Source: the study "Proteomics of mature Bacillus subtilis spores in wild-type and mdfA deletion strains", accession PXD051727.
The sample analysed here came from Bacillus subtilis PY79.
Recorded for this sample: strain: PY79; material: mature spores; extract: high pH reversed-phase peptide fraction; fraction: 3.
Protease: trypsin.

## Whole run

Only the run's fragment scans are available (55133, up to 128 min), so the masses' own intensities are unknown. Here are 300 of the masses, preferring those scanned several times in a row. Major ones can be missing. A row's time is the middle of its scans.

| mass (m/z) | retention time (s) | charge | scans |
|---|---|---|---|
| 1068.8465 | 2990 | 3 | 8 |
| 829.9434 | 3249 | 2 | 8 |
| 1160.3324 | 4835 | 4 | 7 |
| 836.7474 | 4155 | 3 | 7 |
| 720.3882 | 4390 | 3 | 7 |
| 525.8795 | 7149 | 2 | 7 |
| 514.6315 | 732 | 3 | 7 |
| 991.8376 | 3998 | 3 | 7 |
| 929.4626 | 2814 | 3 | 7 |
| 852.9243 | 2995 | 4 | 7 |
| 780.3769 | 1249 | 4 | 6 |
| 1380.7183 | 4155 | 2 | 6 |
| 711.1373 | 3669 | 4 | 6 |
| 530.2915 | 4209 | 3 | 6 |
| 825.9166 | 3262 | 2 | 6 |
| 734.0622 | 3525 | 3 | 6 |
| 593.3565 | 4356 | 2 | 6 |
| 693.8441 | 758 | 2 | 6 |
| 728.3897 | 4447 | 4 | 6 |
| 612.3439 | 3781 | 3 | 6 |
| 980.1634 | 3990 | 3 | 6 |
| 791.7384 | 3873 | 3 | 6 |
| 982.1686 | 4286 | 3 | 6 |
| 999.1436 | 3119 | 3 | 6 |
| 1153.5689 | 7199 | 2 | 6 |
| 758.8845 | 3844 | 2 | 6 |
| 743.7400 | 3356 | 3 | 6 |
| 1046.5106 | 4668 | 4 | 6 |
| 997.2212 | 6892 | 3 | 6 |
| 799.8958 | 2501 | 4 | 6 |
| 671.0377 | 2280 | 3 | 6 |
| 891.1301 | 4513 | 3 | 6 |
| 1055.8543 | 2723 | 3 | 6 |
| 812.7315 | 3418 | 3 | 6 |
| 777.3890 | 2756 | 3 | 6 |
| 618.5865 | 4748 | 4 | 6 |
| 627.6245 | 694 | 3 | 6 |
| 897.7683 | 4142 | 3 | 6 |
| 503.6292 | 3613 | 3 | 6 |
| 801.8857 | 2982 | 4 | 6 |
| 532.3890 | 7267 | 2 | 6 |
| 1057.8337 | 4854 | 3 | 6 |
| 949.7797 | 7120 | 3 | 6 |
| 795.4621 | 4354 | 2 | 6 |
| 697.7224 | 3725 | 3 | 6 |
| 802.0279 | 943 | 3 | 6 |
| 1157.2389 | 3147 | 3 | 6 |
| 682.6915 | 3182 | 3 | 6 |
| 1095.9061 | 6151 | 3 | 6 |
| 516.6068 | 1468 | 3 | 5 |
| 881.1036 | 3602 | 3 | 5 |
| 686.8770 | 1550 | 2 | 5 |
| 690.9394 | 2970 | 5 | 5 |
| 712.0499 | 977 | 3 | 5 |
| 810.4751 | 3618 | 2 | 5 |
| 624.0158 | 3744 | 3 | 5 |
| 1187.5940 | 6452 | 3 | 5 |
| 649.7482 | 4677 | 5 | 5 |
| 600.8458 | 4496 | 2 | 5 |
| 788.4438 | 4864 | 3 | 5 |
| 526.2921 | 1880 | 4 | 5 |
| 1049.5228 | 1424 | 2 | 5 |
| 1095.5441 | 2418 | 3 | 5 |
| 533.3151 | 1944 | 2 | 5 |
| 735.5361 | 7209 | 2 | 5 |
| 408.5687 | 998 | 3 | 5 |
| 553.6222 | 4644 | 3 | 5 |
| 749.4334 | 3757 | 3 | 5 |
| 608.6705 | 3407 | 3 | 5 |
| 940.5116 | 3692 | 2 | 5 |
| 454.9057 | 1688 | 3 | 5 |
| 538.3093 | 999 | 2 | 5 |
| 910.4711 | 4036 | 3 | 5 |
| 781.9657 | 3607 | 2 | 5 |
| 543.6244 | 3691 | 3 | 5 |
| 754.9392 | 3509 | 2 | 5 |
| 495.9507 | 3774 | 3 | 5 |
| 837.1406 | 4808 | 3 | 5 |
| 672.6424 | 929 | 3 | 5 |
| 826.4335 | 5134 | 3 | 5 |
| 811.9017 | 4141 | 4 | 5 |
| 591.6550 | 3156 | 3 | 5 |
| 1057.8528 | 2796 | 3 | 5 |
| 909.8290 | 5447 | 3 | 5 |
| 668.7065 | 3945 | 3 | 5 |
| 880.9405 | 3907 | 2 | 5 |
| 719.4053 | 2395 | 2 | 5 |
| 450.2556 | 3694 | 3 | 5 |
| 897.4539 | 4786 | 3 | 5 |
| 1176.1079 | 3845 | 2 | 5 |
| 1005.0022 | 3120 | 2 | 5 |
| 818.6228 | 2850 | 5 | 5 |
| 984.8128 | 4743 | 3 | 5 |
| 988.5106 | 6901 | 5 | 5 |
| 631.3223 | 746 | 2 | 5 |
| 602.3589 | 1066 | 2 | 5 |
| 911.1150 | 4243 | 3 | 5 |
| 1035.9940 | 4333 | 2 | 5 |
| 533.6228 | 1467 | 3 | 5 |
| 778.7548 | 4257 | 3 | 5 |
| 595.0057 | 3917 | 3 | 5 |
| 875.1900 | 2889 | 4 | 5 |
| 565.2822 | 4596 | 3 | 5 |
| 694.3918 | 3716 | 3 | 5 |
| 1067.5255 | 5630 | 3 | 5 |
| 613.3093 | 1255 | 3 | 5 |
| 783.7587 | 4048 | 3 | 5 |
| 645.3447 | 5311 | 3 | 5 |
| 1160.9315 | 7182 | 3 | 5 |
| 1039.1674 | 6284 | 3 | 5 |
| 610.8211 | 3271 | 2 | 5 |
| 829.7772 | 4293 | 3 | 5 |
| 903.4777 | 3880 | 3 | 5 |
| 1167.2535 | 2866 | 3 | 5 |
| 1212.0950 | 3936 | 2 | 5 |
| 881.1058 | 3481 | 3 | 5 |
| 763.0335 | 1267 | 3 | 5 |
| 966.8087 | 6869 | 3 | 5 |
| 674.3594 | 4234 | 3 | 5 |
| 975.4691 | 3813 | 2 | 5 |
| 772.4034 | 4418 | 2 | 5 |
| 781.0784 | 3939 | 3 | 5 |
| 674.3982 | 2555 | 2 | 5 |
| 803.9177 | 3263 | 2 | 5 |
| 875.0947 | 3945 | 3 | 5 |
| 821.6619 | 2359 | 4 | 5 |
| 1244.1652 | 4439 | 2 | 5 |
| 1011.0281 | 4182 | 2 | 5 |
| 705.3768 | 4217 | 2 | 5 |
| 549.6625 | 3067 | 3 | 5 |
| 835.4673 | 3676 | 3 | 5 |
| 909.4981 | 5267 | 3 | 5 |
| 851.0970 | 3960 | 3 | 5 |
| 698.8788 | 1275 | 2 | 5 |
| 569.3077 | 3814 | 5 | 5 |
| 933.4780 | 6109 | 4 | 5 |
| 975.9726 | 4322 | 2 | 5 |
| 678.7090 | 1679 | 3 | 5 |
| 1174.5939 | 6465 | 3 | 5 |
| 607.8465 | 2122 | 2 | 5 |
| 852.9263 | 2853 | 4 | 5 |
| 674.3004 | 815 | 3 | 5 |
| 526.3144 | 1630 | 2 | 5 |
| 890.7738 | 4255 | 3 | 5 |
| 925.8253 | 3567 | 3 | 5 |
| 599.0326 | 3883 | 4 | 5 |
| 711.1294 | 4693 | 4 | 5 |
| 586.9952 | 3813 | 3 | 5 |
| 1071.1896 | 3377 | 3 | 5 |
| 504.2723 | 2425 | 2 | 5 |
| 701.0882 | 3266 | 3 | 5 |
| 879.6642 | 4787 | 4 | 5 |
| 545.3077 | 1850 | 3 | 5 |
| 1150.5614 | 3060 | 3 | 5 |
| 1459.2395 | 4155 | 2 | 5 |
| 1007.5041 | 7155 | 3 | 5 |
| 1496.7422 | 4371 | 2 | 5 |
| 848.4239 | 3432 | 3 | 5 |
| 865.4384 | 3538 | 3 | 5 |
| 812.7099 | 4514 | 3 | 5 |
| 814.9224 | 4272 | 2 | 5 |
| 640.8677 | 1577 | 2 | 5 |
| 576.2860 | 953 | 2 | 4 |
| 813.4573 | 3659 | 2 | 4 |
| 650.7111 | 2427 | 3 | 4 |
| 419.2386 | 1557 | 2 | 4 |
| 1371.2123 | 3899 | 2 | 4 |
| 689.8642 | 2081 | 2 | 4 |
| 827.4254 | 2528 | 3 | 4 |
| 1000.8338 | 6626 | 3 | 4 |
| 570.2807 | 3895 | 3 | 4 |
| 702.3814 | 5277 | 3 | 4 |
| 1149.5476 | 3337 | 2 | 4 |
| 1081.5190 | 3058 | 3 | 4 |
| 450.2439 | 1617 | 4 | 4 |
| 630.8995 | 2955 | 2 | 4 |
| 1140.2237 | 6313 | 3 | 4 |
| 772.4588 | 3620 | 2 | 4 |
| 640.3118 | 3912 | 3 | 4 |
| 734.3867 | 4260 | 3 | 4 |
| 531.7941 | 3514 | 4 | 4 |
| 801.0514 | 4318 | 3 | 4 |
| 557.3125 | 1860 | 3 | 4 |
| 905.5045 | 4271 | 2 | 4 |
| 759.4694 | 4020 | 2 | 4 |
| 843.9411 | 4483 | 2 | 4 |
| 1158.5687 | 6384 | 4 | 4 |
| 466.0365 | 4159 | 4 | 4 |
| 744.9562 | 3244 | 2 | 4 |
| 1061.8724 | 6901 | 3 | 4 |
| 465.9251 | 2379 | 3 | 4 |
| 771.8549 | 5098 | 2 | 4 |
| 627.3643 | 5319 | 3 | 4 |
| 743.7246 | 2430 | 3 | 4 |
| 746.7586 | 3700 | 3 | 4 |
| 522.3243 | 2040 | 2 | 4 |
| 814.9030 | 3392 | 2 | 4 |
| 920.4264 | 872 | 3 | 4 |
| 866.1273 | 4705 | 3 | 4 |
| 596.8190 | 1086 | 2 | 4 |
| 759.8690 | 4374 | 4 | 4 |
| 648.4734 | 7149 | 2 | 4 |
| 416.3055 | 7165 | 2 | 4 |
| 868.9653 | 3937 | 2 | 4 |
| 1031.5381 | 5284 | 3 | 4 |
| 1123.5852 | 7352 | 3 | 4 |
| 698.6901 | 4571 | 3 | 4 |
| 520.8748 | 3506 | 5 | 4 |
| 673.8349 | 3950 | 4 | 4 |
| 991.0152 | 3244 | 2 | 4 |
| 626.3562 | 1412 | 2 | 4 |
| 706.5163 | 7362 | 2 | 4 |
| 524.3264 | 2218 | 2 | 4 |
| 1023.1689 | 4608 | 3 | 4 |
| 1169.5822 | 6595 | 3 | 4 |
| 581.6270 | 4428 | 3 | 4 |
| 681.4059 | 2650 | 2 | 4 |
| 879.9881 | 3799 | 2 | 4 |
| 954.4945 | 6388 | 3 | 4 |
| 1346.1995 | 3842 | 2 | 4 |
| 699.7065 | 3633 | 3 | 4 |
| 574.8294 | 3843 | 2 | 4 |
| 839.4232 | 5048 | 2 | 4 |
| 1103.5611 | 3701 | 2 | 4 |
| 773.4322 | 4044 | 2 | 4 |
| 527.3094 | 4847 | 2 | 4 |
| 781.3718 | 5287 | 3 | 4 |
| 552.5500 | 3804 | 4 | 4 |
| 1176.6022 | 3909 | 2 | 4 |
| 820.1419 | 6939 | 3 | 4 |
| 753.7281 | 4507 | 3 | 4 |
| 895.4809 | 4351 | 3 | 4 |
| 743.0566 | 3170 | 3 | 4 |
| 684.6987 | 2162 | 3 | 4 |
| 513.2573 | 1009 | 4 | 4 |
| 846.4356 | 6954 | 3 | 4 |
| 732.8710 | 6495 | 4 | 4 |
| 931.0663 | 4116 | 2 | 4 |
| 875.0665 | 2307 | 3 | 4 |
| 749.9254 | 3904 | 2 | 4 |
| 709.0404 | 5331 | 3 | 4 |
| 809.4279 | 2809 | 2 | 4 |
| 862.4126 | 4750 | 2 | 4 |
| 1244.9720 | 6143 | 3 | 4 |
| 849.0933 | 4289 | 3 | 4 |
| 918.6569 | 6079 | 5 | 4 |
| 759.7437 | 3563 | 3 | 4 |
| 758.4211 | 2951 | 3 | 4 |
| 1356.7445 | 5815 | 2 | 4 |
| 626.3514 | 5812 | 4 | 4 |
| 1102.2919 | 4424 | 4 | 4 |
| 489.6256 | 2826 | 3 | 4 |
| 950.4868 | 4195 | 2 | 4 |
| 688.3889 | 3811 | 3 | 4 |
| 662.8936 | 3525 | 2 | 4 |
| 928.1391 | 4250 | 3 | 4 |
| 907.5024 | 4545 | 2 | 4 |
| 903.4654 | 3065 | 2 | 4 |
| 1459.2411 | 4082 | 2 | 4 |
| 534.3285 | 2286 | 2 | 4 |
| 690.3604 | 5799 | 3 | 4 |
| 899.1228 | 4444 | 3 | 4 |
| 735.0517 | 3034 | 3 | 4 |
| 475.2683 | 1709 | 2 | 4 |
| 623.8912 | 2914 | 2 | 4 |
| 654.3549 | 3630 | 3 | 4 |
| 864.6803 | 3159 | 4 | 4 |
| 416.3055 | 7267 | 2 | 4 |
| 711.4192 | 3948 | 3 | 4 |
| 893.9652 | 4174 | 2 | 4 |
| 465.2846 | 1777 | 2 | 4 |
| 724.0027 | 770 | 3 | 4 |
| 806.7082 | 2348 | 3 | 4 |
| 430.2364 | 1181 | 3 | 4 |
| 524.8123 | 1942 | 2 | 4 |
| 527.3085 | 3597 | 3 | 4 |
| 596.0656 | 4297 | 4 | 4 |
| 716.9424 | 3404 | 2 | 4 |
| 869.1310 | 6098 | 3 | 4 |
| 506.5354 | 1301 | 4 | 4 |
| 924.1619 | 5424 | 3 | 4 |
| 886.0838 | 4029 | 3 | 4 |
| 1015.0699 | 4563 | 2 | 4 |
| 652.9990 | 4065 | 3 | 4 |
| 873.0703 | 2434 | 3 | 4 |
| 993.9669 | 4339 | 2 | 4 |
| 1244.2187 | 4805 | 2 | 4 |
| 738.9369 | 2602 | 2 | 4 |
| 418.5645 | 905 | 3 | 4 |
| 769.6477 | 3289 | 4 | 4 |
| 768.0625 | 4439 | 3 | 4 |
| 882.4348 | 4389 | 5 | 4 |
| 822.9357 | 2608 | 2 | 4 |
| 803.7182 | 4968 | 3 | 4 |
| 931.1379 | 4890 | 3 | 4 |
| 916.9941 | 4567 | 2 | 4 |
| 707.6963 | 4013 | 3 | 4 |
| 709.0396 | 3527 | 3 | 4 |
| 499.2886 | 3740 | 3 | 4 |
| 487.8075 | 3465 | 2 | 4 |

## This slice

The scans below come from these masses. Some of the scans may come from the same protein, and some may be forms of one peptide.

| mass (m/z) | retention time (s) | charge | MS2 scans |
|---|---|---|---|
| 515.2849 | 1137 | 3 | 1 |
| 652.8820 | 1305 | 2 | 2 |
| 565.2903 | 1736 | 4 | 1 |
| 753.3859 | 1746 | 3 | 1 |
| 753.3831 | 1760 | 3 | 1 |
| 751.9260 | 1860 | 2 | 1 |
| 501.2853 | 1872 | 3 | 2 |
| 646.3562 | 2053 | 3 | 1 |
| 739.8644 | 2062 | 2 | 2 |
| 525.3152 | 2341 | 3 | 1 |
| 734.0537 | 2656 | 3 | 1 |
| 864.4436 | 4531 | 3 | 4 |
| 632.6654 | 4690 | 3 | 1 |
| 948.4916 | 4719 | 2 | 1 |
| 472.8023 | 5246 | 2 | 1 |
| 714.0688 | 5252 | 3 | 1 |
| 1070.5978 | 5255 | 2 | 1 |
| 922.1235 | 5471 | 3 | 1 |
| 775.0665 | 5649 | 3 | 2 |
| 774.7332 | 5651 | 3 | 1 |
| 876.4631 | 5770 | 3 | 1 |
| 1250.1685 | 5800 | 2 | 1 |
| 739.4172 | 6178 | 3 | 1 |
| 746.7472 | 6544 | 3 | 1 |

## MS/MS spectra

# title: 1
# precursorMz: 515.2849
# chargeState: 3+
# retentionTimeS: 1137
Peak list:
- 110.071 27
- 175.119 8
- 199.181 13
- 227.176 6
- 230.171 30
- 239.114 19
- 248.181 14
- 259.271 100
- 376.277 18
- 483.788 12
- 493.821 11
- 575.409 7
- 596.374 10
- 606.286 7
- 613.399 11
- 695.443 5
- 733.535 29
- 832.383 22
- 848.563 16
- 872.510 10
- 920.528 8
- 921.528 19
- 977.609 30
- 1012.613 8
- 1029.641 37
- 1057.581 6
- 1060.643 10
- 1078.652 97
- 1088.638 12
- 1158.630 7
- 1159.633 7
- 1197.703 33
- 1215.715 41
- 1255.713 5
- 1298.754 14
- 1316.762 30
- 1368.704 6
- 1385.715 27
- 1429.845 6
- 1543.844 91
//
Assigned peaks: 175.119 is y(1), 606.286 is y(6), 832.383 is y(8), 613.399 is b(3), 596.374 is b(3)-NH3, 695.443 is b(4)-NH3, 921.528 is b(6)-NH3, 1543.844 is prec, 230.171 is tag ion
Possible peptides:
- (tmt)-VQRVPETESGGR (highly likely)

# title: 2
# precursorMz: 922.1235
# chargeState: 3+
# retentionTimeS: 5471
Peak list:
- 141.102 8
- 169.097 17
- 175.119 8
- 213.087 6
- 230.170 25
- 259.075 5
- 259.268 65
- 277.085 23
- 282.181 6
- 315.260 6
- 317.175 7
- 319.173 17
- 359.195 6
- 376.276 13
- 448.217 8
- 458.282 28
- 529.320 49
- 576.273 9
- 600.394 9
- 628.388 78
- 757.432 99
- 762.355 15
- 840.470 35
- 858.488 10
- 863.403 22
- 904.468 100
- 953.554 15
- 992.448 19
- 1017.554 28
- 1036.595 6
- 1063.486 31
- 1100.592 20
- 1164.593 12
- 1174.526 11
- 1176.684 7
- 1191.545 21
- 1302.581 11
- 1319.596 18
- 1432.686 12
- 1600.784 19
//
Assigned peaks: 175.119 is y(1), 319.173 is y(3), 448.217 is y(4), 576.273 is y(5), 762.355 is y(6), 863.403 is y(7), 992.448 is y(8), 1063.486 is y(9), 1191.545 is y(10), 1319.596 is y(11), 1432.686 is y(12), 1600.784 is y(14), 458.282 is b(2), 529.320 is b(3), 628.388 is b(4), 757.432 is b(5), 904.468 is b(6), 1017.554 is b(7), 1164.593 is b(8), 1174.526 is y(10)-NH3, 1302.581 is y(11)-NH3, 840.470 is b(6)-CH4SO, 953.554 is b(7)-CH4SO, 1100.592 is b(8)-CH4SO, 315.260 is a(1), 600.394 is a(4), 141.102 is internal PA-CO, 169.097 is internal PA, 259.075 is internal EM(ox)-H2O, 277.085 is internal EM(ox), 282.181 is internal PAL, 230.170 is tag ion
Possible peptides:
- (tmt)-IDAVEM(ox)LM(ox)PALQQAETWQESGR (almost certain)

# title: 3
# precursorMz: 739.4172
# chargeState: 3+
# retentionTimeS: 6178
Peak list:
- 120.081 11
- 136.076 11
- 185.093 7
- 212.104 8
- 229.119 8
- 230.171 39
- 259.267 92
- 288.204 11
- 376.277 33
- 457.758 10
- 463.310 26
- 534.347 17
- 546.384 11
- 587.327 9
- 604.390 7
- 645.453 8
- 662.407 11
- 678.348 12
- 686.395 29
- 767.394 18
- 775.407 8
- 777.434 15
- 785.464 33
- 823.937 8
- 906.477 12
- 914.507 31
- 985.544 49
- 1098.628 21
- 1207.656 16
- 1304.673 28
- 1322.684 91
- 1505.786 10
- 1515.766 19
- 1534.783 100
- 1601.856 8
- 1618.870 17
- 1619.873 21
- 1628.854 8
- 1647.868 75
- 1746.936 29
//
Assigned peaks: 376.277 is y(1), 463.310 is y(2), 534.347 is y(3), 662.407 is y(4), 777.434 is y(5), 906.477 is y(6), 587.327 is b(3), 686.395 is b(4), 785.464 is b(5), 914.507 is b(6), 985.544 is b(7), 1098.628 is b(8), 230.171 is tag ion
Possible peptides:
- (tmt)-LDEVVEALIVEDQASK(tmt) (almost certain)

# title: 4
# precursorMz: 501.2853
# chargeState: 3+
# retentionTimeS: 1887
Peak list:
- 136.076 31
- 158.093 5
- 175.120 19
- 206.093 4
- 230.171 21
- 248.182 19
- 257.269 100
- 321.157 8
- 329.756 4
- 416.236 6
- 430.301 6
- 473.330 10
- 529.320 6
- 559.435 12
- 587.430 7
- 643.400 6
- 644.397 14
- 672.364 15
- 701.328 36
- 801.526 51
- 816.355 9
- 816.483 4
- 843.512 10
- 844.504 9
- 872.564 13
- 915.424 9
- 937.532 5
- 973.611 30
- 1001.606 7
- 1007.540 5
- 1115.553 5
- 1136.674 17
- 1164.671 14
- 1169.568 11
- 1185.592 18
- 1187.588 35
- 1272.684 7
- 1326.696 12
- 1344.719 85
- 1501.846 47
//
Assigned peaks: 175.120 is y(1), 701.328 is y(5), 816.355 is y(6), 915.424 is y(7), 587.430 is b(1), 801.526 is b(3), 872.564 is b(4), 1001.606 is b(5), 1164.671 is b(6), 158.093 is y(1)-NH3, 321.157 is y(2)-NH3, 559.435 is a(1), 973.611 is a(5), 1136.674 is a(6), 1501.846 is prec, 136.076 is Imm-Y, 230.171 is tag ion
Possible peptides:
- (tmt)-K(tmt)VDAEYYR (almost certain)

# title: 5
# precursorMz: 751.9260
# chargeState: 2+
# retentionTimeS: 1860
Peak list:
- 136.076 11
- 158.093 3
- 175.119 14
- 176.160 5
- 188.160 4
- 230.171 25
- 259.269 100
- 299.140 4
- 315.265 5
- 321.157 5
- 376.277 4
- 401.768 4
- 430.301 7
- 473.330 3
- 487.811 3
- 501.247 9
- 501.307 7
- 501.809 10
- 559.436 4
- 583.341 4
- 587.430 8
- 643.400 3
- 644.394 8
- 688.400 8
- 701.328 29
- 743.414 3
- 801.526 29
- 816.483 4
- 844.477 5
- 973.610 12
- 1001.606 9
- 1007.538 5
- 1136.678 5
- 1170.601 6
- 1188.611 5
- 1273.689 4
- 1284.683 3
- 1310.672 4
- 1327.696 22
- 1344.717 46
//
Assigned peaks: 175.119 is y(1), 501.247 is y(3), 701.328 is y(5), 587.430 is b(1), 801.526 is b(3), 1001.606 is b(5), 501.307 is b(5)^2, 158.093 is y(1)-NH3, 321.157 is y(2)-NH3, 559.436 is a(1), 973.610 is a(5), 136.076 is Imm-Y, 230.171 is tag ion, 501.809 is b(5)^2+i
Possible peptides:
- (tmt)-K(tmt)VDAEYYR isolated at M+1 (highly likely)

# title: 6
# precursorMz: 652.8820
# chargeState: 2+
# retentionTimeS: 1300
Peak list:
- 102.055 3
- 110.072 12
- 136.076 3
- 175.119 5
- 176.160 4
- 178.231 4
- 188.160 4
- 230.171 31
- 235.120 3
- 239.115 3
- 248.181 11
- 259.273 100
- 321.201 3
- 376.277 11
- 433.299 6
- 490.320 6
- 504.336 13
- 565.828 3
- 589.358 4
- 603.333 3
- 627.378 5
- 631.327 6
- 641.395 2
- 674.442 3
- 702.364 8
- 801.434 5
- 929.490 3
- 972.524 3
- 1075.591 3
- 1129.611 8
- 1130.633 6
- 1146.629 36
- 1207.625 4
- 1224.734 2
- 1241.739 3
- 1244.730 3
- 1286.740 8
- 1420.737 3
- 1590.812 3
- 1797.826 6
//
Assigned peaks: 376.277 is y(1), 504.336 is y(2), 674.442 is y(4), 631.327 is b(4), 702.364 is b(5), 801.434 is b(6), 929.490 is b(7), 603.333 is a(4), 102.055 is Imm-E, 230.171 is tag ion
Possible peptides:
- (tmt)-GTNEAVQK(tmt) (highly likely)

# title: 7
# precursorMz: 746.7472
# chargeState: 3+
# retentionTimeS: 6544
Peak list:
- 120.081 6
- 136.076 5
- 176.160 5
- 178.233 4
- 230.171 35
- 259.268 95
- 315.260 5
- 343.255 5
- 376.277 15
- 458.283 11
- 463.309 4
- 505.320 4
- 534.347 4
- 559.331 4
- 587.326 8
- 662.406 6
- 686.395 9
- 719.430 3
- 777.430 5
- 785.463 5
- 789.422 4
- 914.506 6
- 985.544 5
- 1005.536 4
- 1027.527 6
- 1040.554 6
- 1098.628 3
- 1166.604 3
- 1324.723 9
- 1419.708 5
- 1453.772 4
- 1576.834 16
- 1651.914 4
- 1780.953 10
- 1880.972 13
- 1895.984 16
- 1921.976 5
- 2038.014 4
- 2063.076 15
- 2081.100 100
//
Against scan 3, this peptide measures about 21.99 Da heavier. Shared peaks include that scan's b(6), b(7), b(8), y(1), y(2), y(3), y(4) and y(5).
Assigned peaks: 376.277 is y(1), 463.309 is y(2), 534.347 is y(3), 662.406 is y(4), 777.430 is y(5), 1027.527 is y(7), 1324.723 is y(10), 1453.772 is y(11), 1651.914 is y(13), 1780.953 is y(14), 1895.984 is y(15), 343.255 is b(1), 458.283 is b(2), 587.326 is b(3), 686.395 is b(4), 785.463 is b(5), 914.506 is b(6), 985.544 is b(7), 1098.628 is b(8), 1576.834 is b(12), 315.260 is a(1), 559.331 is a(3), 230.171 is tag ion
Possible peptides:
- (tmt)-LDEVVEALIVEDQASK(tmt) with a sodium ion in place of a proton (+21.982 Da); the site is not settled (highly likely)

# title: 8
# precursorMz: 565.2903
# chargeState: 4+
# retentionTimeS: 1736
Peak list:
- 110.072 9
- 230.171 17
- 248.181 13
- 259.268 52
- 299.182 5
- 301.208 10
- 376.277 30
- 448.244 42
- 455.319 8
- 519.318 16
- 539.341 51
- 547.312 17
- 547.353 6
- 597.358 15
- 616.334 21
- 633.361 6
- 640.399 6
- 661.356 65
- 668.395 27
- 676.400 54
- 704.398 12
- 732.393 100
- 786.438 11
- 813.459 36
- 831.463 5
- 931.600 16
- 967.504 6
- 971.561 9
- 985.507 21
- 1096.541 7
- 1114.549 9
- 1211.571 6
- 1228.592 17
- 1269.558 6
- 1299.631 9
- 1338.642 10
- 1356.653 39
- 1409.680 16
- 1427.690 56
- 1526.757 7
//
Assigned peaks: 376.277 is y(1), 539.341 is y(2), 676.400 is y(3), 813.459 is y(4), 985.507 is y(6), 1114.549 is y(7), 1228.592 is y(8), 1299.631 is y(9), 1356.653 is y(10), 1427.690 is y(11), 1526.757 is y(12), 301.208 is b(1), 448.244 is b(2), 547.312 is b(3), 661.356 is b(4), 732.393 is b(5), 831.463 is b(6), 967.504 is y(6)-H2O, 1096.541 is y(7)-H2O, 1211.571 is y(8)-NH3, 1338.642 is y(10)-H2O, 1409.680 is y(11)-H2O, 597.358 is b(4)-CH4SO, 668.395 is b(5)-CH4SO, 519.318 is a(3), 633.361 is a(4), 704.398 is a(5), 110.072 is Imm-H, 230.171 is tag ion
Possible peptides:
- (tmt)-AM(ox)VNAVAGANEGDHHYK(tmt) (almost certain)

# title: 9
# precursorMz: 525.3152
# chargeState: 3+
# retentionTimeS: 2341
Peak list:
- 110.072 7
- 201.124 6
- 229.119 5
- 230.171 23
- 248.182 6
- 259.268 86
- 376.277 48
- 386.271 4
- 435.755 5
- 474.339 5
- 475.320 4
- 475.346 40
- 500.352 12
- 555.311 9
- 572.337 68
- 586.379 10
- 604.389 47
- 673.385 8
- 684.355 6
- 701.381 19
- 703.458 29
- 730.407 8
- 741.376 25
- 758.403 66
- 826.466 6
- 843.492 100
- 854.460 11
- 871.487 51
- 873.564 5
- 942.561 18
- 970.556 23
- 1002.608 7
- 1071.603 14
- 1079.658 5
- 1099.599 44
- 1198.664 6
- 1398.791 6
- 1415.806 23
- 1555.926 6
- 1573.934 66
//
Assigned peaks: 376.277 is y(1), 475.346 is y(2), 604.389 is y(3), 703.458 is y(4), 873.564 is y(6), 1002.608 is y(7), 386.271 is b(1), 572.337 is b(3), 701.381 is b(4), 758.403 is b(5), 871.487 is b(6), 970.556 is b(7), 1099.599 is b(8), 1198.664 is b(9), 586.379 is y(3)-H2O, 555.311 is b(3)-NH3, 684.355 is b(4)-NH3, 741.376 is b(5)-NH3, 854.460 is b(6)-NH3, 673.385 is a(4), 730.407 is a(5), 843.492 is a(6), 942.561 is a(7), 1071.603 is a(8), 1573.934 is prec, 201.124 is internal VE-CO, 229.119 is internal VE, 230.171 is tag ion
Possible peptides:
- (tmt)-RADEGIVEVK(tmt) (almost certain)

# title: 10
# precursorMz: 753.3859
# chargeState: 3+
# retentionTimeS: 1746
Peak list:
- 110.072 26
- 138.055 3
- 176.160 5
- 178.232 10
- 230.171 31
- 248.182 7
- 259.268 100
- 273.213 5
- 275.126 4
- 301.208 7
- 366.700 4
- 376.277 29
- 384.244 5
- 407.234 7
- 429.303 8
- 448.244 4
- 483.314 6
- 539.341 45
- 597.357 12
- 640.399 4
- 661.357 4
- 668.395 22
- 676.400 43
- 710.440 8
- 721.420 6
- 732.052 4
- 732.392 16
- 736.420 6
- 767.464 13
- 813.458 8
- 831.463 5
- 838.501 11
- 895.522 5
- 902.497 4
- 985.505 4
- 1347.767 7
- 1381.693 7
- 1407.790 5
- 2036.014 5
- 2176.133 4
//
Same neutral mass as scan 8, at another charge and at about the same time. Shared peaks include that scan's b(4), b(5), b(6), y(1), y(2), y(3), y(4) and y(6).
Assigned peaks: 376.277 is y(1), 539.341 is y(2), 676.400 is y(3), 813.458 is y(4), 407.234 is y(4)^2, 985.505 is y(6), 301.208 is b(1), 448.244 is b(2), 661.357 is b(4), 732.392 is b(5), 831.463 is b(6), 902.497 is b(7), 384.244 is b(2)-CH4SO, 483.314 is b(3)-CH4SO, 597.357 is b(4)-CH4SO, 668.395 is b(5)-CH4SO, 767.464 is b(6)-CH4SO, 838.501 is b(7)-CH4SO, 895.522 is b(8)-CH4SO, 1381.693 is b(13)-CH4SO, 273.213 is a(1), 732.052 is prec-CH4SO^3, 275.126 is internal HH, 110.072 is Imm-H, 230.171 is tag ion
Possible peptides:
- (tmt)-AM(ox)VNAVAGANEGDHHYK(tmt) (almost certain)

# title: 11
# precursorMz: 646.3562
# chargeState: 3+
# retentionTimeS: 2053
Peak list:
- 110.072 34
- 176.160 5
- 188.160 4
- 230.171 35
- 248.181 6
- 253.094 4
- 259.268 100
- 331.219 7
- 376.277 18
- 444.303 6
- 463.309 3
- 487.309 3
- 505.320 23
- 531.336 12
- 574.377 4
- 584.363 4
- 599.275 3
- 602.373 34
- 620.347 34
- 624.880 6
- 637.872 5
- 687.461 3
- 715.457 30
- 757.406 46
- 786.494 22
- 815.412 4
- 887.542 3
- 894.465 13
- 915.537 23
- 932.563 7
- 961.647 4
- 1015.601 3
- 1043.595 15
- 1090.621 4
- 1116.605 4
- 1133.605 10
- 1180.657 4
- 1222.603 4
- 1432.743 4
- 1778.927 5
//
Assigned peaks: 376.277 is y(1), 505.320 is y(2), 620.347 is y(3), 757.406 is y(4), 894.465 is y(5), 1222.603 is y(8), 331.219 is b(1), 444.303 is b(2), 531.336 is b(3), 602.373 is b(4), 715.457 is b(5), 786.494 is b(6), 915.537 is b(7), 1043.595 is b(8), 1180.657 is b(9), 1432.743 is b(11), 487.309 is y(2)-H2O, 584.363 is b(4)-H2O, 574.377 is a(4), 687.461 is a(5), 887.542 is a(7), 1015.601 is a(8), 253.094 is internal HD, 110.072 is Imm-H, 230.171 is tag ion
Possible peptides:
- (tmt)-TLSAIAEQHHDEK(tmt) (almost certain)

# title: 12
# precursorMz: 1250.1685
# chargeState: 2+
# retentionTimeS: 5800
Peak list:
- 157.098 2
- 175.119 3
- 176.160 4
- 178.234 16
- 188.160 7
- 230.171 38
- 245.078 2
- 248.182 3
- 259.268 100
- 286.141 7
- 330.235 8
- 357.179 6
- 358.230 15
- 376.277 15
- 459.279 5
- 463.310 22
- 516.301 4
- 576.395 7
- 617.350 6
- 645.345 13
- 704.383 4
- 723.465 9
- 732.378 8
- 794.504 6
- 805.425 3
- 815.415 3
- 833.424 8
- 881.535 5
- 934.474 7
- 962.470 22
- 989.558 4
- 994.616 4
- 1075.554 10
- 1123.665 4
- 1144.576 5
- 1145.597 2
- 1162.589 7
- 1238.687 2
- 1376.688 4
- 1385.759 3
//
Assigned peaks: 376.277 is y(1), 463.310 is y(2), 576.395 is y(3), 723.465 is y(4), 794.504 is y(5), 881.535 is y(6), 994.616 is y(7), 1123.665 is y(8), 1238.687 is y(9), 358.230 is b(1), 459.279 is b(2), 516.301 is b(3), 645.345 is b(4), 732.378 is b(5), 833.424 is b(6), 962.470 is b(7), 1075.554 is b(8), 1162.589 is b(9), 1376.688 is b(11), 704.383 is y(11)-NH3^2, 815.415 is b(6)-H2O, 1144.576 is b(9)-H2O, 330.235 is a(1), 617.350 is a(4), 805.425 is a(6), 934.474 is a(7), 245.078 is internal DE, 230.171 is tag ion
Possible peptides:
- (tmt)-QTGESTEISVDELSAFISK(tmt) (almost certain)

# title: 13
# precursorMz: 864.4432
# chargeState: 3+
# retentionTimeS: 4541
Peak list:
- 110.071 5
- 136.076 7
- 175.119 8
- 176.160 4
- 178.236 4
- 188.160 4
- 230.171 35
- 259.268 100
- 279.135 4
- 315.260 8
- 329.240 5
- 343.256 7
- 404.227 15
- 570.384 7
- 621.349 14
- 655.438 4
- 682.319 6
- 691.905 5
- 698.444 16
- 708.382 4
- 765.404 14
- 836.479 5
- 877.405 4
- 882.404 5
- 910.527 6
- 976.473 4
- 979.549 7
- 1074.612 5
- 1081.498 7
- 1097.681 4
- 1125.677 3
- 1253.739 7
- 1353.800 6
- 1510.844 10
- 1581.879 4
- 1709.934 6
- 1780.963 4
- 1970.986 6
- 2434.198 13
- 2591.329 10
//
Assigned peaks: 175.119 is y(1), 404.227 is y(3), 682.319 is y(5), 882.404 is y(7), 1081.498 is y(9), 1970.986 is y(14), 343.256 is b(1), 621.349 is b(3), 1125.677 is b(5), 1253.739 is b(6), 1510.844 is b(8), 1581.879 is b(9), 1709.934 is b(10), 1780.963 is b(11), 315.260 is a(1), 1097.681 is a(5), 2591.329 is prec, 136.076 is Imm-Y, 230.171 is tag ion
Possible peptides:
- (tmt)-IYDK(tmt)FQQEAQAEYDQTR (almost certain)

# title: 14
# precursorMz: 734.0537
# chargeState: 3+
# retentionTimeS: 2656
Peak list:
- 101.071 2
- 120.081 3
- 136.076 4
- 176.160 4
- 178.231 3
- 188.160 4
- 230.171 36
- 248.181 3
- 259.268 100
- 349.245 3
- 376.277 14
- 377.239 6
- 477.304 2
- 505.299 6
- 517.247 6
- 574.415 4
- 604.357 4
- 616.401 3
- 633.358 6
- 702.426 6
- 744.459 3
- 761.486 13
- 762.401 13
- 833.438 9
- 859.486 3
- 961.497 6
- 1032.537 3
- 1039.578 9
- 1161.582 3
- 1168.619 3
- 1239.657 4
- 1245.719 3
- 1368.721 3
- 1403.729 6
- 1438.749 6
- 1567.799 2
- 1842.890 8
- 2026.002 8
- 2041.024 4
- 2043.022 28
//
Assigned peaks: 376.277 is y(1), 761.486 is y(4), 1039.578 is y(6), 1168.619 is y(7), 1239.657 is y(8), 1438.749 is y(10), 1567.799 is y(11), 377.239 is b(1), 505.299 is b(2), 633.358 is b(3), 762.401 is b(4), 833.438 is b(5), 961.497 is b(6), 1032.537 is b(7), 1161.582 is b(8), 616.401 is y(3)-NH3, 744.459 is y(4)-NH3, 859.486 is y(5)-NH3, 349.245 is a(1), 477.304 is a(2), 101.071 is Imm-Q, 120.081 is Imm-F, 136.076 is Imm-Y, 230.171 is tag ion
Possible peptides:
- (tmt)-FQQEAQAEYDQTRK(tmt) (almost certain)

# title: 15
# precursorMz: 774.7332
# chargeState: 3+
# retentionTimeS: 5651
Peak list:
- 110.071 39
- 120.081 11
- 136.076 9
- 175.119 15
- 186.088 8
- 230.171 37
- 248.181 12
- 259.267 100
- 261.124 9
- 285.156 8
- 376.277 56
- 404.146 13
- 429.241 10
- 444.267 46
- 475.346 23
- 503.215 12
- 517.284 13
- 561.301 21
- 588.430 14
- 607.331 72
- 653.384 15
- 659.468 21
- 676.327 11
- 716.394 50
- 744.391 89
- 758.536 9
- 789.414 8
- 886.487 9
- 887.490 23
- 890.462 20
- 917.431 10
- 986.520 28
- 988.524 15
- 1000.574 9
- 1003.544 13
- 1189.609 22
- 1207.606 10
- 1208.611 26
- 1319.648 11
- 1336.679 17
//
Assigned peaks: 175.119 is y(1), 561.301 is y(5), 676.327 is y(6), 789.414 is y(7), 890.462 is y(8), 1003.544 is y(9), 1189.609 is y(11), 1336.679 is y(12), 444.267 is b(2), 607.331 is b(3), 744.391 is b(4), 429.241 is b(5)^2, 986.520 is b(6), 1319.648 is b(9), 716.394 is a(4), 110.071 is Imm-H, 120.081 is Imm-F, 136.076 is Imm-Y, 230.171 is tag ion
Possible peptides:
- (tmt)-VDYHLEFGELTIDELSGR (almost certain)

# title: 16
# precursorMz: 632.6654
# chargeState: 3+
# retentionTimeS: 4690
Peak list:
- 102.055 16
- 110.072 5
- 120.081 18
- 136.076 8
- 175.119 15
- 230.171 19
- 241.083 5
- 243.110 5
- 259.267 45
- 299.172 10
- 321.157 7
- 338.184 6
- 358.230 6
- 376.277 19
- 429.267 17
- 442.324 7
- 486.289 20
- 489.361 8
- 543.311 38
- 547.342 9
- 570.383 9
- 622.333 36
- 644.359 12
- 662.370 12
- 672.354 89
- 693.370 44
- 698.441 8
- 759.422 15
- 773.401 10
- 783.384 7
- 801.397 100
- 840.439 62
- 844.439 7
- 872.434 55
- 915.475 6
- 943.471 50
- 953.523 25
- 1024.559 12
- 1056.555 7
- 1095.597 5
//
Assigned peaks: 175.119 is y(1), 338.184 is y(2), 622.333 is y(5), 693.370 is y(6), 840.439 is y(7), 953.523 is y(8), 1024.559 is y(9), 1095.597 is y(10), 358.230 is b(2), 429.267 is b(3), 486.289 is b(4), 543.311 is b(5), 672.354 is b(6), 801.397 is b(7), 872.434 is b(8), 943.471 is b(9), 1056.555 is b(10), 321.157 is y(2)-NH3, 783.384 is b(7)-H2O, 644.359 is a(6), 773.401 is a(7), 844.439 is a(8), 915.475 is a(9), 243.110 is internal AGN, 102.055 is Imm-E, 120.081 is Imm-F, 136.076 is Imm-Y, 230.171 is tag ion
Possible peptides:
- (tmt)-GAAGGEEAALFAGNLYR (almost certain)

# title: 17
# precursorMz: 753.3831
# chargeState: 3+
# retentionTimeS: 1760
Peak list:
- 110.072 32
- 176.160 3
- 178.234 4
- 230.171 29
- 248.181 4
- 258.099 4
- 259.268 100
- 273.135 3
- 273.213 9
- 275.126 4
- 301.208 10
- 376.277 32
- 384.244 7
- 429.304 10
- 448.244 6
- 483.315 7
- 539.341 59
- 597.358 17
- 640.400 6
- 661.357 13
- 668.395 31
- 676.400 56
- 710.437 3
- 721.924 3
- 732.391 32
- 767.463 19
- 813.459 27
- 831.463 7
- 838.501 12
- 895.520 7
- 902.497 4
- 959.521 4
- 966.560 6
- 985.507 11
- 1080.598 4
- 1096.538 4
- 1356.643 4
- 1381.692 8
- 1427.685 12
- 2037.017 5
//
The same neutral mass as scan 8, in a different charge state and at about the same time. The peaks in common include that scan's b(6), y(1), y(2), y(3), y(4), y(6), y(10) and y(11).
Assigned peaks: 376.277 is y(1), 539.341 is y(2), 676.400 is y(3), 813.459 is y(4), 985.507 is y(6), 1356.643 is y(10), 1427.685 is y(11), 301.208 is b(1), 448.244 is b(2), 661.357 is b(4), 732.391 is b(5), 831.463 is b(6), 902.497 is b(7), 959.521 is b(8), 1096.538 is y(7)-H2O, 384.244 is b(2)-CH4SO, 483.315 is b(3)-CH4SO, 597.358 is b(4)-CH4SO, 668.395 is b(5)-CH4SO, 767.463 is b(6)-CH4SO, 838.501 is b(7)-CH4SO, 895.520 is b(8)-CH4SO, 966.560 is b(9)-CH4SO, 1080.598 is b(10)-CH4SO, 1381.692 is b(13)-CH4SO, 273.213 is a(1), 275.126 is internal HH, 110.072 is Imm-H, 230.171 is tag ion
Possible peptides:
- (tmt)-AM(ox)VNAVAGANEGDHHYK(tmt) (almost certain)

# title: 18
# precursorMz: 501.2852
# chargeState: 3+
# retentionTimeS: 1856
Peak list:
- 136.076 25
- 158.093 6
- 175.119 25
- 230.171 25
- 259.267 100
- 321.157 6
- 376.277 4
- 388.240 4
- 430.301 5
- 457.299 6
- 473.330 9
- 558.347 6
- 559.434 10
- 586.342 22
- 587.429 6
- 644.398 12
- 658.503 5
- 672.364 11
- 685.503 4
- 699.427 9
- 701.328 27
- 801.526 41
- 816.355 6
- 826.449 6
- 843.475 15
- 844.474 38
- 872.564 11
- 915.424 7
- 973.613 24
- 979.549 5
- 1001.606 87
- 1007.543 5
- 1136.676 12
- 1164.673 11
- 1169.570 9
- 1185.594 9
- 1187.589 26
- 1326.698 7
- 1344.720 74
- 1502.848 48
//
Same precursor as scan 4. The peaks in common include that scan's b(3), b(4), b(5), b(6), y(1), y(5), y(6) and y(7).
Assigned peaks: 175.119 is y(1), 701.328 is y(5), 816.355 is y(6), 915.424 is y(7), 587.429 is b(1), 801.526 is b(3), 872.564 is b(4), 1001.606 is b(5), 1164.673 is b(6), 158.093 is y(1)-NH3, 321.157 is y(2)-NH3, 559.434 is a(1), 658.503 is a(2), 973.613 is a(5), 1136.676 is a(6), 136.076 is Imm-Y, 230.171 is tag ion
Possible peptides:
- (tmt)-K(tmt)VDAEYYR (almost certain)

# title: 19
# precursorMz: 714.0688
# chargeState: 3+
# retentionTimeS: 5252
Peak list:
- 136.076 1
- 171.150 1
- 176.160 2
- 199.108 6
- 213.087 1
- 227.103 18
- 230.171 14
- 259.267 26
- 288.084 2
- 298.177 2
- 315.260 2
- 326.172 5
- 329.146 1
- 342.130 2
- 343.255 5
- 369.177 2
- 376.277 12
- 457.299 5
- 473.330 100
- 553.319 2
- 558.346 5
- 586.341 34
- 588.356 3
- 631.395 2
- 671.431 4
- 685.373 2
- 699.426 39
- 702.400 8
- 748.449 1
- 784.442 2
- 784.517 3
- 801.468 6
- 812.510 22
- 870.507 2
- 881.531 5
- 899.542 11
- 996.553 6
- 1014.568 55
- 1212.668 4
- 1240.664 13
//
Assigned peaks: 376.277 is y(1), 473.330 is y(2), 588.356 is y(3), 702.400 is y(4), 801.468 is y(5), 343.255 is b(1), 457.299 is b(2), 586.341 is b(3), 699.426 is b(4), 812.510 is b(5), 899.542 is b(6), 1014.568 is b(7), 1240.664 is b(9), 685.373 is y(4)-NH3, 784.442 is y(5)-NH3, 881.531 is b(6)-H2O, 996.553 is b(7)-H2O, 315.260 is a(1), 558.346 is a(3), 671.431 is a(4), 784.517 is a(5), 1212.668 is a(9), 199.108 is internal PE-CO, 213.087 is internal DP, 227.103 is internal PE, 326.172 is internal PEV, 329.146 is internal VND, 342.130 is internal DPE, 230.171 is tag ion
Possible peptides:
- (tmt)-LNELLSDPEVVNDPK(tmt) (almost certain)

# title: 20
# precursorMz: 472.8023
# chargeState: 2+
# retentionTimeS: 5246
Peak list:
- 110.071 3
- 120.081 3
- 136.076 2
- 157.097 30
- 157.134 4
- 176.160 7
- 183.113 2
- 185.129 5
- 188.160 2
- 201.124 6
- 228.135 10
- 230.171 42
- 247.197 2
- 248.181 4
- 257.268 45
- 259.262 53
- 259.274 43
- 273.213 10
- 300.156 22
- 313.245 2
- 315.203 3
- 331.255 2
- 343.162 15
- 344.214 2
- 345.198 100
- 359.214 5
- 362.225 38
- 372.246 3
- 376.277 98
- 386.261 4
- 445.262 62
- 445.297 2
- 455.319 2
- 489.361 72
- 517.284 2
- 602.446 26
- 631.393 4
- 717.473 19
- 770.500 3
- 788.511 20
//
Assigned peaks: no assignments
Possible peptides: no reliable match

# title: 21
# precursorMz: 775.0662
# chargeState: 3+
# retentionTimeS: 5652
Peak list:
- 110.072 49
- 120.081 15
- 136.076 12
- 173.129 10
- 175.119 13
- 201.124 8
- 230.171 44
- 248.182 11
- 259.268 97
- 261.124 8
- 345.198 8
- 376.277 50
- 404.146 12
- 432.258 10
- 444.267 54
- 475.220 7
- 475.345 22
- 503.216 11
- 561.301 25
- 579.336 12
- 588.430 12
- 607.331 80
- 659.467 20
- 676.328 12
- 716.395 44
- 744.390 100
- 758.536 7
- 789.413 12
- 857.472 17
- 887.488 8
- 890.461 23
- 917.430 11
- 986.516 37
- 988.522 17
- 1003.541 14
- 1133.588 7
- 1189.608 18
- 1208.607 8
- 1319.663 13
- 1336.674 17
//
Assigned peaks: 175.119 is y(1), 432.258 is y(4), 561.301 is y(5), 676.328 is y(6), 789.413 is y(7), 890.461 is y(8), 1003.541 is y(9), 1189.608 is y(11), 1336.674 is y(12), 444.267 is b(2), 607.331 is b(3), 744.390 is b(4), 857.472 is b(5), 986.516 is b(6), 1133.588 is b(7), 579.336 is a(3), 716.395 is a(4), 173.129 is internal LS-CO, 201.124 is internal LS, 110.072 is Imm-H, 120.081 is Imm-F, 136.076 is Imm-Y, 230.171 is tag ion
Possible peptides:
- (tmt)-VDYHLEFGELTIDELSGR isolated at M+1 (almost certain)

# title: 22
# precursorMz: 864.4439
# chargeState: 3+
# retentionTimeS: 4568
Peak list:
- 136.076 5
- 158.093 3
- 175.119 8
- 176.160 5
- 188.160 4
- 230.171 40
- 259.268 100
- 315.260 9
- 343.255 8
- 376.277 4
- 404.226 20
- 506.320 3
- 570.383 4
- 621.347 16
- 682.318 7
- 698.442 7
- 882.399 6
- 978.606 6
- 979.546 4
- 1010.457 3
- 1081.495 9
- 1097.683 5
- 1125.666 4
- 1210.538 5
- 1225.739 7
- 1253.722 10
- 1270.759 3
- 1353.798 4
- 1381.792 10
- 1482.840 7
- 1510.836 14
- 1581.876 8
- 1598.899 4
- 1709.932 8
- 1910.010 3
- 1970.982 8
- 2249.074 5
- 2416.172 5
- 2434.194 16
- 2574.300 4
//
The same precursor as scan 13 and at about the same time. Recurring here: scan 13's b(9), b(10), y(1), y(3), y(5), y(7), y(9) and y(14).
Assigned peaks: 175.119 is y(1), 404.226 is y(3), 682.318 is y(5), 882.399 is y(7), 1010.457 is y(8), 1081.495 is y(9), 1210.538 is y(10), 1970.982 is y(14), 2249.074 is y(16), 343.255 is b(1), 506.320 is b(2), 621.347 is b(3), 978.606 is b(4), 1125.666 is b(5), 1253.722 is b(6), 1381.792 is b(7), 1510.836 is b(8), 1581.876 is b(9), 1709.932 is b(10), 1910.010 is b(12), 158.093 is y(1)-NH3, 315.260 is a(1), 1097.683 is a(5), 1225.739 is a(6), 1353.798 is a(7), 1482.840 is a(8), 136.076 is Imm-Y, 230.171 is tag ion
Possible peptides:
- (tmt)-IYDK(tmt)FQQEAQAEYDQTR (almost certain)

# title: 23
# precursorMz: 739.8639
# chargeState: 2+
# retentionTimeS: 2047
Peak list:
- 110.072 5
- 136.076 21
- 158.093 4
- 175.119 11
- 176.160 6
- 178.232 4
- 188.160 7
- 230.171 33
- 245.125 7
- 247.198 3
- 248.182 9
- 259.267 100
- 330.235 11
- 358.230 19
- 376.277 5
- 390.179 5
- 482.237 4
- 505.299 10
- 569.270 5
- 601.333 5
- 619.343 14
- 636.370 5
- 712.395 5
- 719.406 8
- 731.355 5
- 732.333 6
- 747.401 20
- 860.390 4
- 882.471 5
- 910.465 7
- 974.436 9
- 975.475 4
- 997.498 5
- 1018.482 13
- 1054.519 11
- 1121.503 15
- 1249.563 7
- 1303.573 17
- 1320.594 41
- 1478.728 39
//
Assigned peaks: 175.119 is y(1), 482.237 is y(4), 569.270 is y(5), 732.333 is y(6), 860.390 is y(7), 974.436 is y(8), 1121.503 is y(9), 358.230 is b(1), 505.299 is b(2), 619.343 is b(3), 747.401 is b(4), 910.465 is b(5), 997.498 is b(6), 1054.519 is b(7), 158.093 is y(1)-NH3, 245.125 is y(2)-NH3, 601.333 is b(3)-H2O, 330.235 is a(1), 719.406 is a(4), 882.471 is a(5), 731.355 is prec-NH3^2, 1478.728 is prec, 390.179 is internal FNQ, 136.076 is Imm-Y, 230.171 is tag ion
Possible peptides:
- (tmt)-QFNQYSGYSR (almost certain)

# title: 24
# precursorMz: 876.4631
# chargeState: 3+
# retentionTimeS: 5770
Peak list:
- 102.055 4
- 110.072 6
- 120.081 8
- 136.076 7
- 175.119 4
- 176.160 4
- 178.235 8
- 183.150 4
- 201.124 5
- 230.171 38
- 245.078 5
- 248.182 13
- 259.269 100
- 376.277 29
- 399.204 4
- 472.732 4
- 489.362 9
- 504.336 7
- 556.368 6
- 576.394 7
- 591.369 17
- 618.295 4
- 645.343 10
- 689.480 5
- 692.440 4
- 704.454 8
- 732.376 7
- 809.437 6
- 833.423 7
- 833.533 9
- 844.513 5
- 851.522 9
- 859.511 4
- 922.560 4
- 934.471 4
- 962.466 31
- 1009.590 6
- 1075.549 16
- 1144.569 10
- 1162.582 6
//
Compared with scan 12, the neutral mass is about 128.05 Da heavier. Recurring here: scan 12's b(4), b(5), b(6), b(7), b(8) and b(9). Shifted by that mass: that scan's y(2) to 591.369 (y(3) here), y(3) to 704.454 (y(4) here), y(4) to 851.522 (y(5) here), y(5) to 922.560 (y(6) here), y(6) to 1009.590 (y(7) here).
Assigned peaks: 504.336 is y(2), 591.369 is y(3), 704.454 is y(4), 851.522 is y(5), 922.560 is y(6), 1009.590 is y(7), 645.343 is b(4), 732.376 is b(5), 833.423 is b(6), 962.466 is b(7), 1075.549 is b(8), 1162.582 is b(9), 1144.569 is b(9)-H2O, 934.471 is a(7), 102.055 is Imm-E, 120.081 is Imm-F, 230.171 is tag ion
Possible peptides:
- (tmt)-QTGESTEISVDELSAFISK(tmt)Q (almost certain)

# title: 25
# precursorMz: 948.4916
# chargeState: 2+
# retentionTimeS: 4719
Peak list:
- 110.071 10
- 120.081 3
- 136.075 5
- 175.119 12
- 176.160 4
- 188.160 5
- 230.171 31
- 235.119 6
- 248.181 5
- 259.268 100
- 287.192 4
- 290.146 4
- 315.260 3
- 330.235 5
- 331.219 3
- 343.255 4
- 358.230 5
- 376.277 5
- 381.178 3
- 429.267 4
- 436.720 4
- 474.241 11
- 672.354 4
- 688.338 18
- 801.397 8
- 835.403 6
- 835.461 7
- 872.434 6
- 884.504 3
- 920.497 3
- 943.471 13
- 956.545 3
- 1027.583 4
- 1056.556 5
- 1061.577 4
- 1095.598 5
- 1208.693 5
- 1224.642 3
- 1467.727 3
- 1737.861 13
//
Same neutral mass as scan 16, at another charge and at about the same time. The peaks in common include scan 16's b(3), b(6), b(7), b(8), b(9), b(10), y(1) and y(10).
Assigned peaks: 175.119 is y(1), 1095.598 is y(10), 1224.642 is y(11), 1467.727 is y(14), 287.192 is b(1), 358.230 is b(2), 429.267 is b(3), 672.354 is b(6), 801.397 is b(7), 872.434 is b(8), 943.471 is b(9), 1056.556 is b(10), 330.235 is a(2), 120.081 is Imm-F, 136.075 is Imm-Y, 230.171 is tag ion
Possible peptides:
- (tmt)-GAAGGEEAALFAGNLYR (almost certain)

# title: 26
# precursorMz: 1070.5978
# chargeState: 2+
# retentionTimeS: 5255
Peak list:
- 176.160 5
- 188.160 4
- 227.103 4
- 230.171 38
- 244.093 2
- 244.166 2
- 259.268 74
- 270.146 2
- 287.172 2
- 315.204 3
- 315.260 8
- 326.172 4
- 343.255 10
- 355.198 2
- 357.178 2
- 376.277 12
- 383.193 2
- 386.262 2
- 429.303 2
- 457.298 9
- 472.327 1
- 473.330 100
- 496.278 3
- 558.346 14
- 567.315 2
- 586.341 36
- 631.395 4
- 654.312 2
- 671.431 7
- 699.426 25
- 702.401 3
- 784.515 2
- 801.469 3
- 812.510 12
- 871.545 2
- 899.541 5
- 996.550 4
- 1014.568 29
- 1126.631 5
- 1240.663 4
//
Same neutral mass as scan 19, in a different charge state and at about the same time. The peaks in common include scan 19's b(5), b(6), b(7), b(9), y(1), y(2), y(4) and y(5).
Assigned peaks: 376.277 is y(1), 473.330 is y(2), 702.401 is y(4), 801.469 is y(5), 1126.631 is y(8), 343.255 is b(1), 457.298 is b(2), 586.341 is b(3), 699.426 is b(4), 812.510 is b(5), 899.541 is b(6), 1014.568 is b(7), 1240.663 is b(9), 996.550 is b(7)-H2O, 315.260 is a(1), 429.303 is a(2), 558.346 is a(3), 671.431 is a(4), 784.515 is a(5), 871.545 is a(6), 227.103 is internal PE, 244.093 is internal NE, 326.172 is internal PEV, 357.178 is internal NEL, 654.312 is internal PEVVND, 230.171 is tag ion
Possible peptides:
- (tmt)-LNELLSDPEVVNDPK(tmt) (almost certain)

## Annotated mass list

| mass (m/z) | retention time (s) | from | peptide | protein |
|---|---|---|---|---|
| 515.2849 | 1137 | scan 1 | (tmt)-VQRVPETESGGR | prfA |
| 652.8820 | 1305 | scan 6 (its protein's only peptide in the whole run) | (tmt)-GTNEAVQK(tmt) | dppB (rests on one peptide) |
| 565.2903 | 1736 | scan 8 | (tmt)-AM(ox)VNAVAGANEGDHHYK(tmt) | proS |
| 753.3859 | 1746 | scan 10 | (tmt)-AM(ox)VNAVAGANEGDHHYK(tmt) | proS |
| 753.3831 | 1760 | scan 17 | (tmt)-AM(ox)VNAVAGANEGDHHYK(tmt) | proS |
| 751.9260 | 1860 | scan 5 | (tmt)-K(tmt)VDAEYYR isolated at M+1 | cotJB |
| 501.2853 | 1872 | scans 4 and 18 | (tmt)-K(tmt)VDAEYYR | cotJB |
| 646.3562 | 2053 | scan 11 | (tmt)-TLSAIAEQHHDEK(tmt) | proS |
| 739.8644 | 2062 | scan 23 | (tmt)-QFNQYSGYSR | cotJB |
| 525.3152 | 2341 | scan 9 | (tmt)-RADEGIVEVK(tmt) | proS |
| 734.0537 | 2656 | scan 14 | (tmt)-FQQEAQAEYDQTRK(tmt) | prfA |
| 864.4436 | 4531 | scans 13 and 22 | (tmt)-IYDK(tmt)FQQEAQAEYDQTR | prfA |
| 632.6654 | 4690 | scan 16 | (tmt)-GAAGGEEAALFAGNLYR | prfA |
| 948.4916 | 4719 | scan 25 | (tmt)-GAAGGEEAALFAGNLYR | prfA |
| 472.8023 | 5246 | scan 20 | unassigned | - |
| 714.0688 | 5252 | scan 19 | (tmt)-LNELLSDPEVVNDPK(tmt) | prfA |
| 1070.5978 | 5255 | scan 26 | (tmt)-LNELLSDPEVVNDPK(tmt) | prfA |
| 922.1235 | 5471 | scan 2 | (tmt)-IDAVEM(ox)LM(ox)PALQQAETWQESGR | proS |
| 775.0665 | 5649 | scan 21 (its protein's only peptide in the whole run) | (tmt)-VDYHLEFGELTIDELSGR isolated at M+1 | yocL (rests on one peptide) |
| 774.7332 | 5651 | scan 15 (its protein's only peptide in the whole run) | (tmt)-VDYHLEFGELTIDELSGR | yocL (rests on one peptide) |
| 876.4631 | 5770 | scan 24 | (tmt)-QTGESTEISVDELSAFISK(tmt)Q | proS |
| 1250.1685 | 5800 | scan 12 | (tmt)-QTGESTEISVDELSAFISK(tmt) | proS |
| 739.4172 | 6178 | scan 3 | (tmt)-LDEVVEALIVEDQASK(tmt) | prfA |
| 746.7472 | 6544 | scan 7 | (tmt)-LDEVVEALIVEDQASK(tmt) with a sodium ion in place of a proton (+21.982 Da) (unlocalised) | prfA |

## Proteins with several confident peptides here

- Scans 1, 3, 7, 13, 14, 16, 19, 22, 25 and 26: 6 peptides of Peptide chain release factor 1 (prfA, P45872). These scans cover residues 15-29, 116-132, 183-194, 276-293 and 335-350 of its 356 residues.
- Scans 2, 8, 9, 10, 11, 12, 17 and 24: 6 peptides of Proline--tRNA ligase (proS, O31755). These scans cover residues 64-85, 352-368, 448-460, 533-542 and 545-564 of its 564 residues.
- Scans 4, 5, 18 and 23: 2 peptides of Protein CotJB (cotJB, Q45537). These scans cover residues 4-11 and 42-51 of its 87 residues.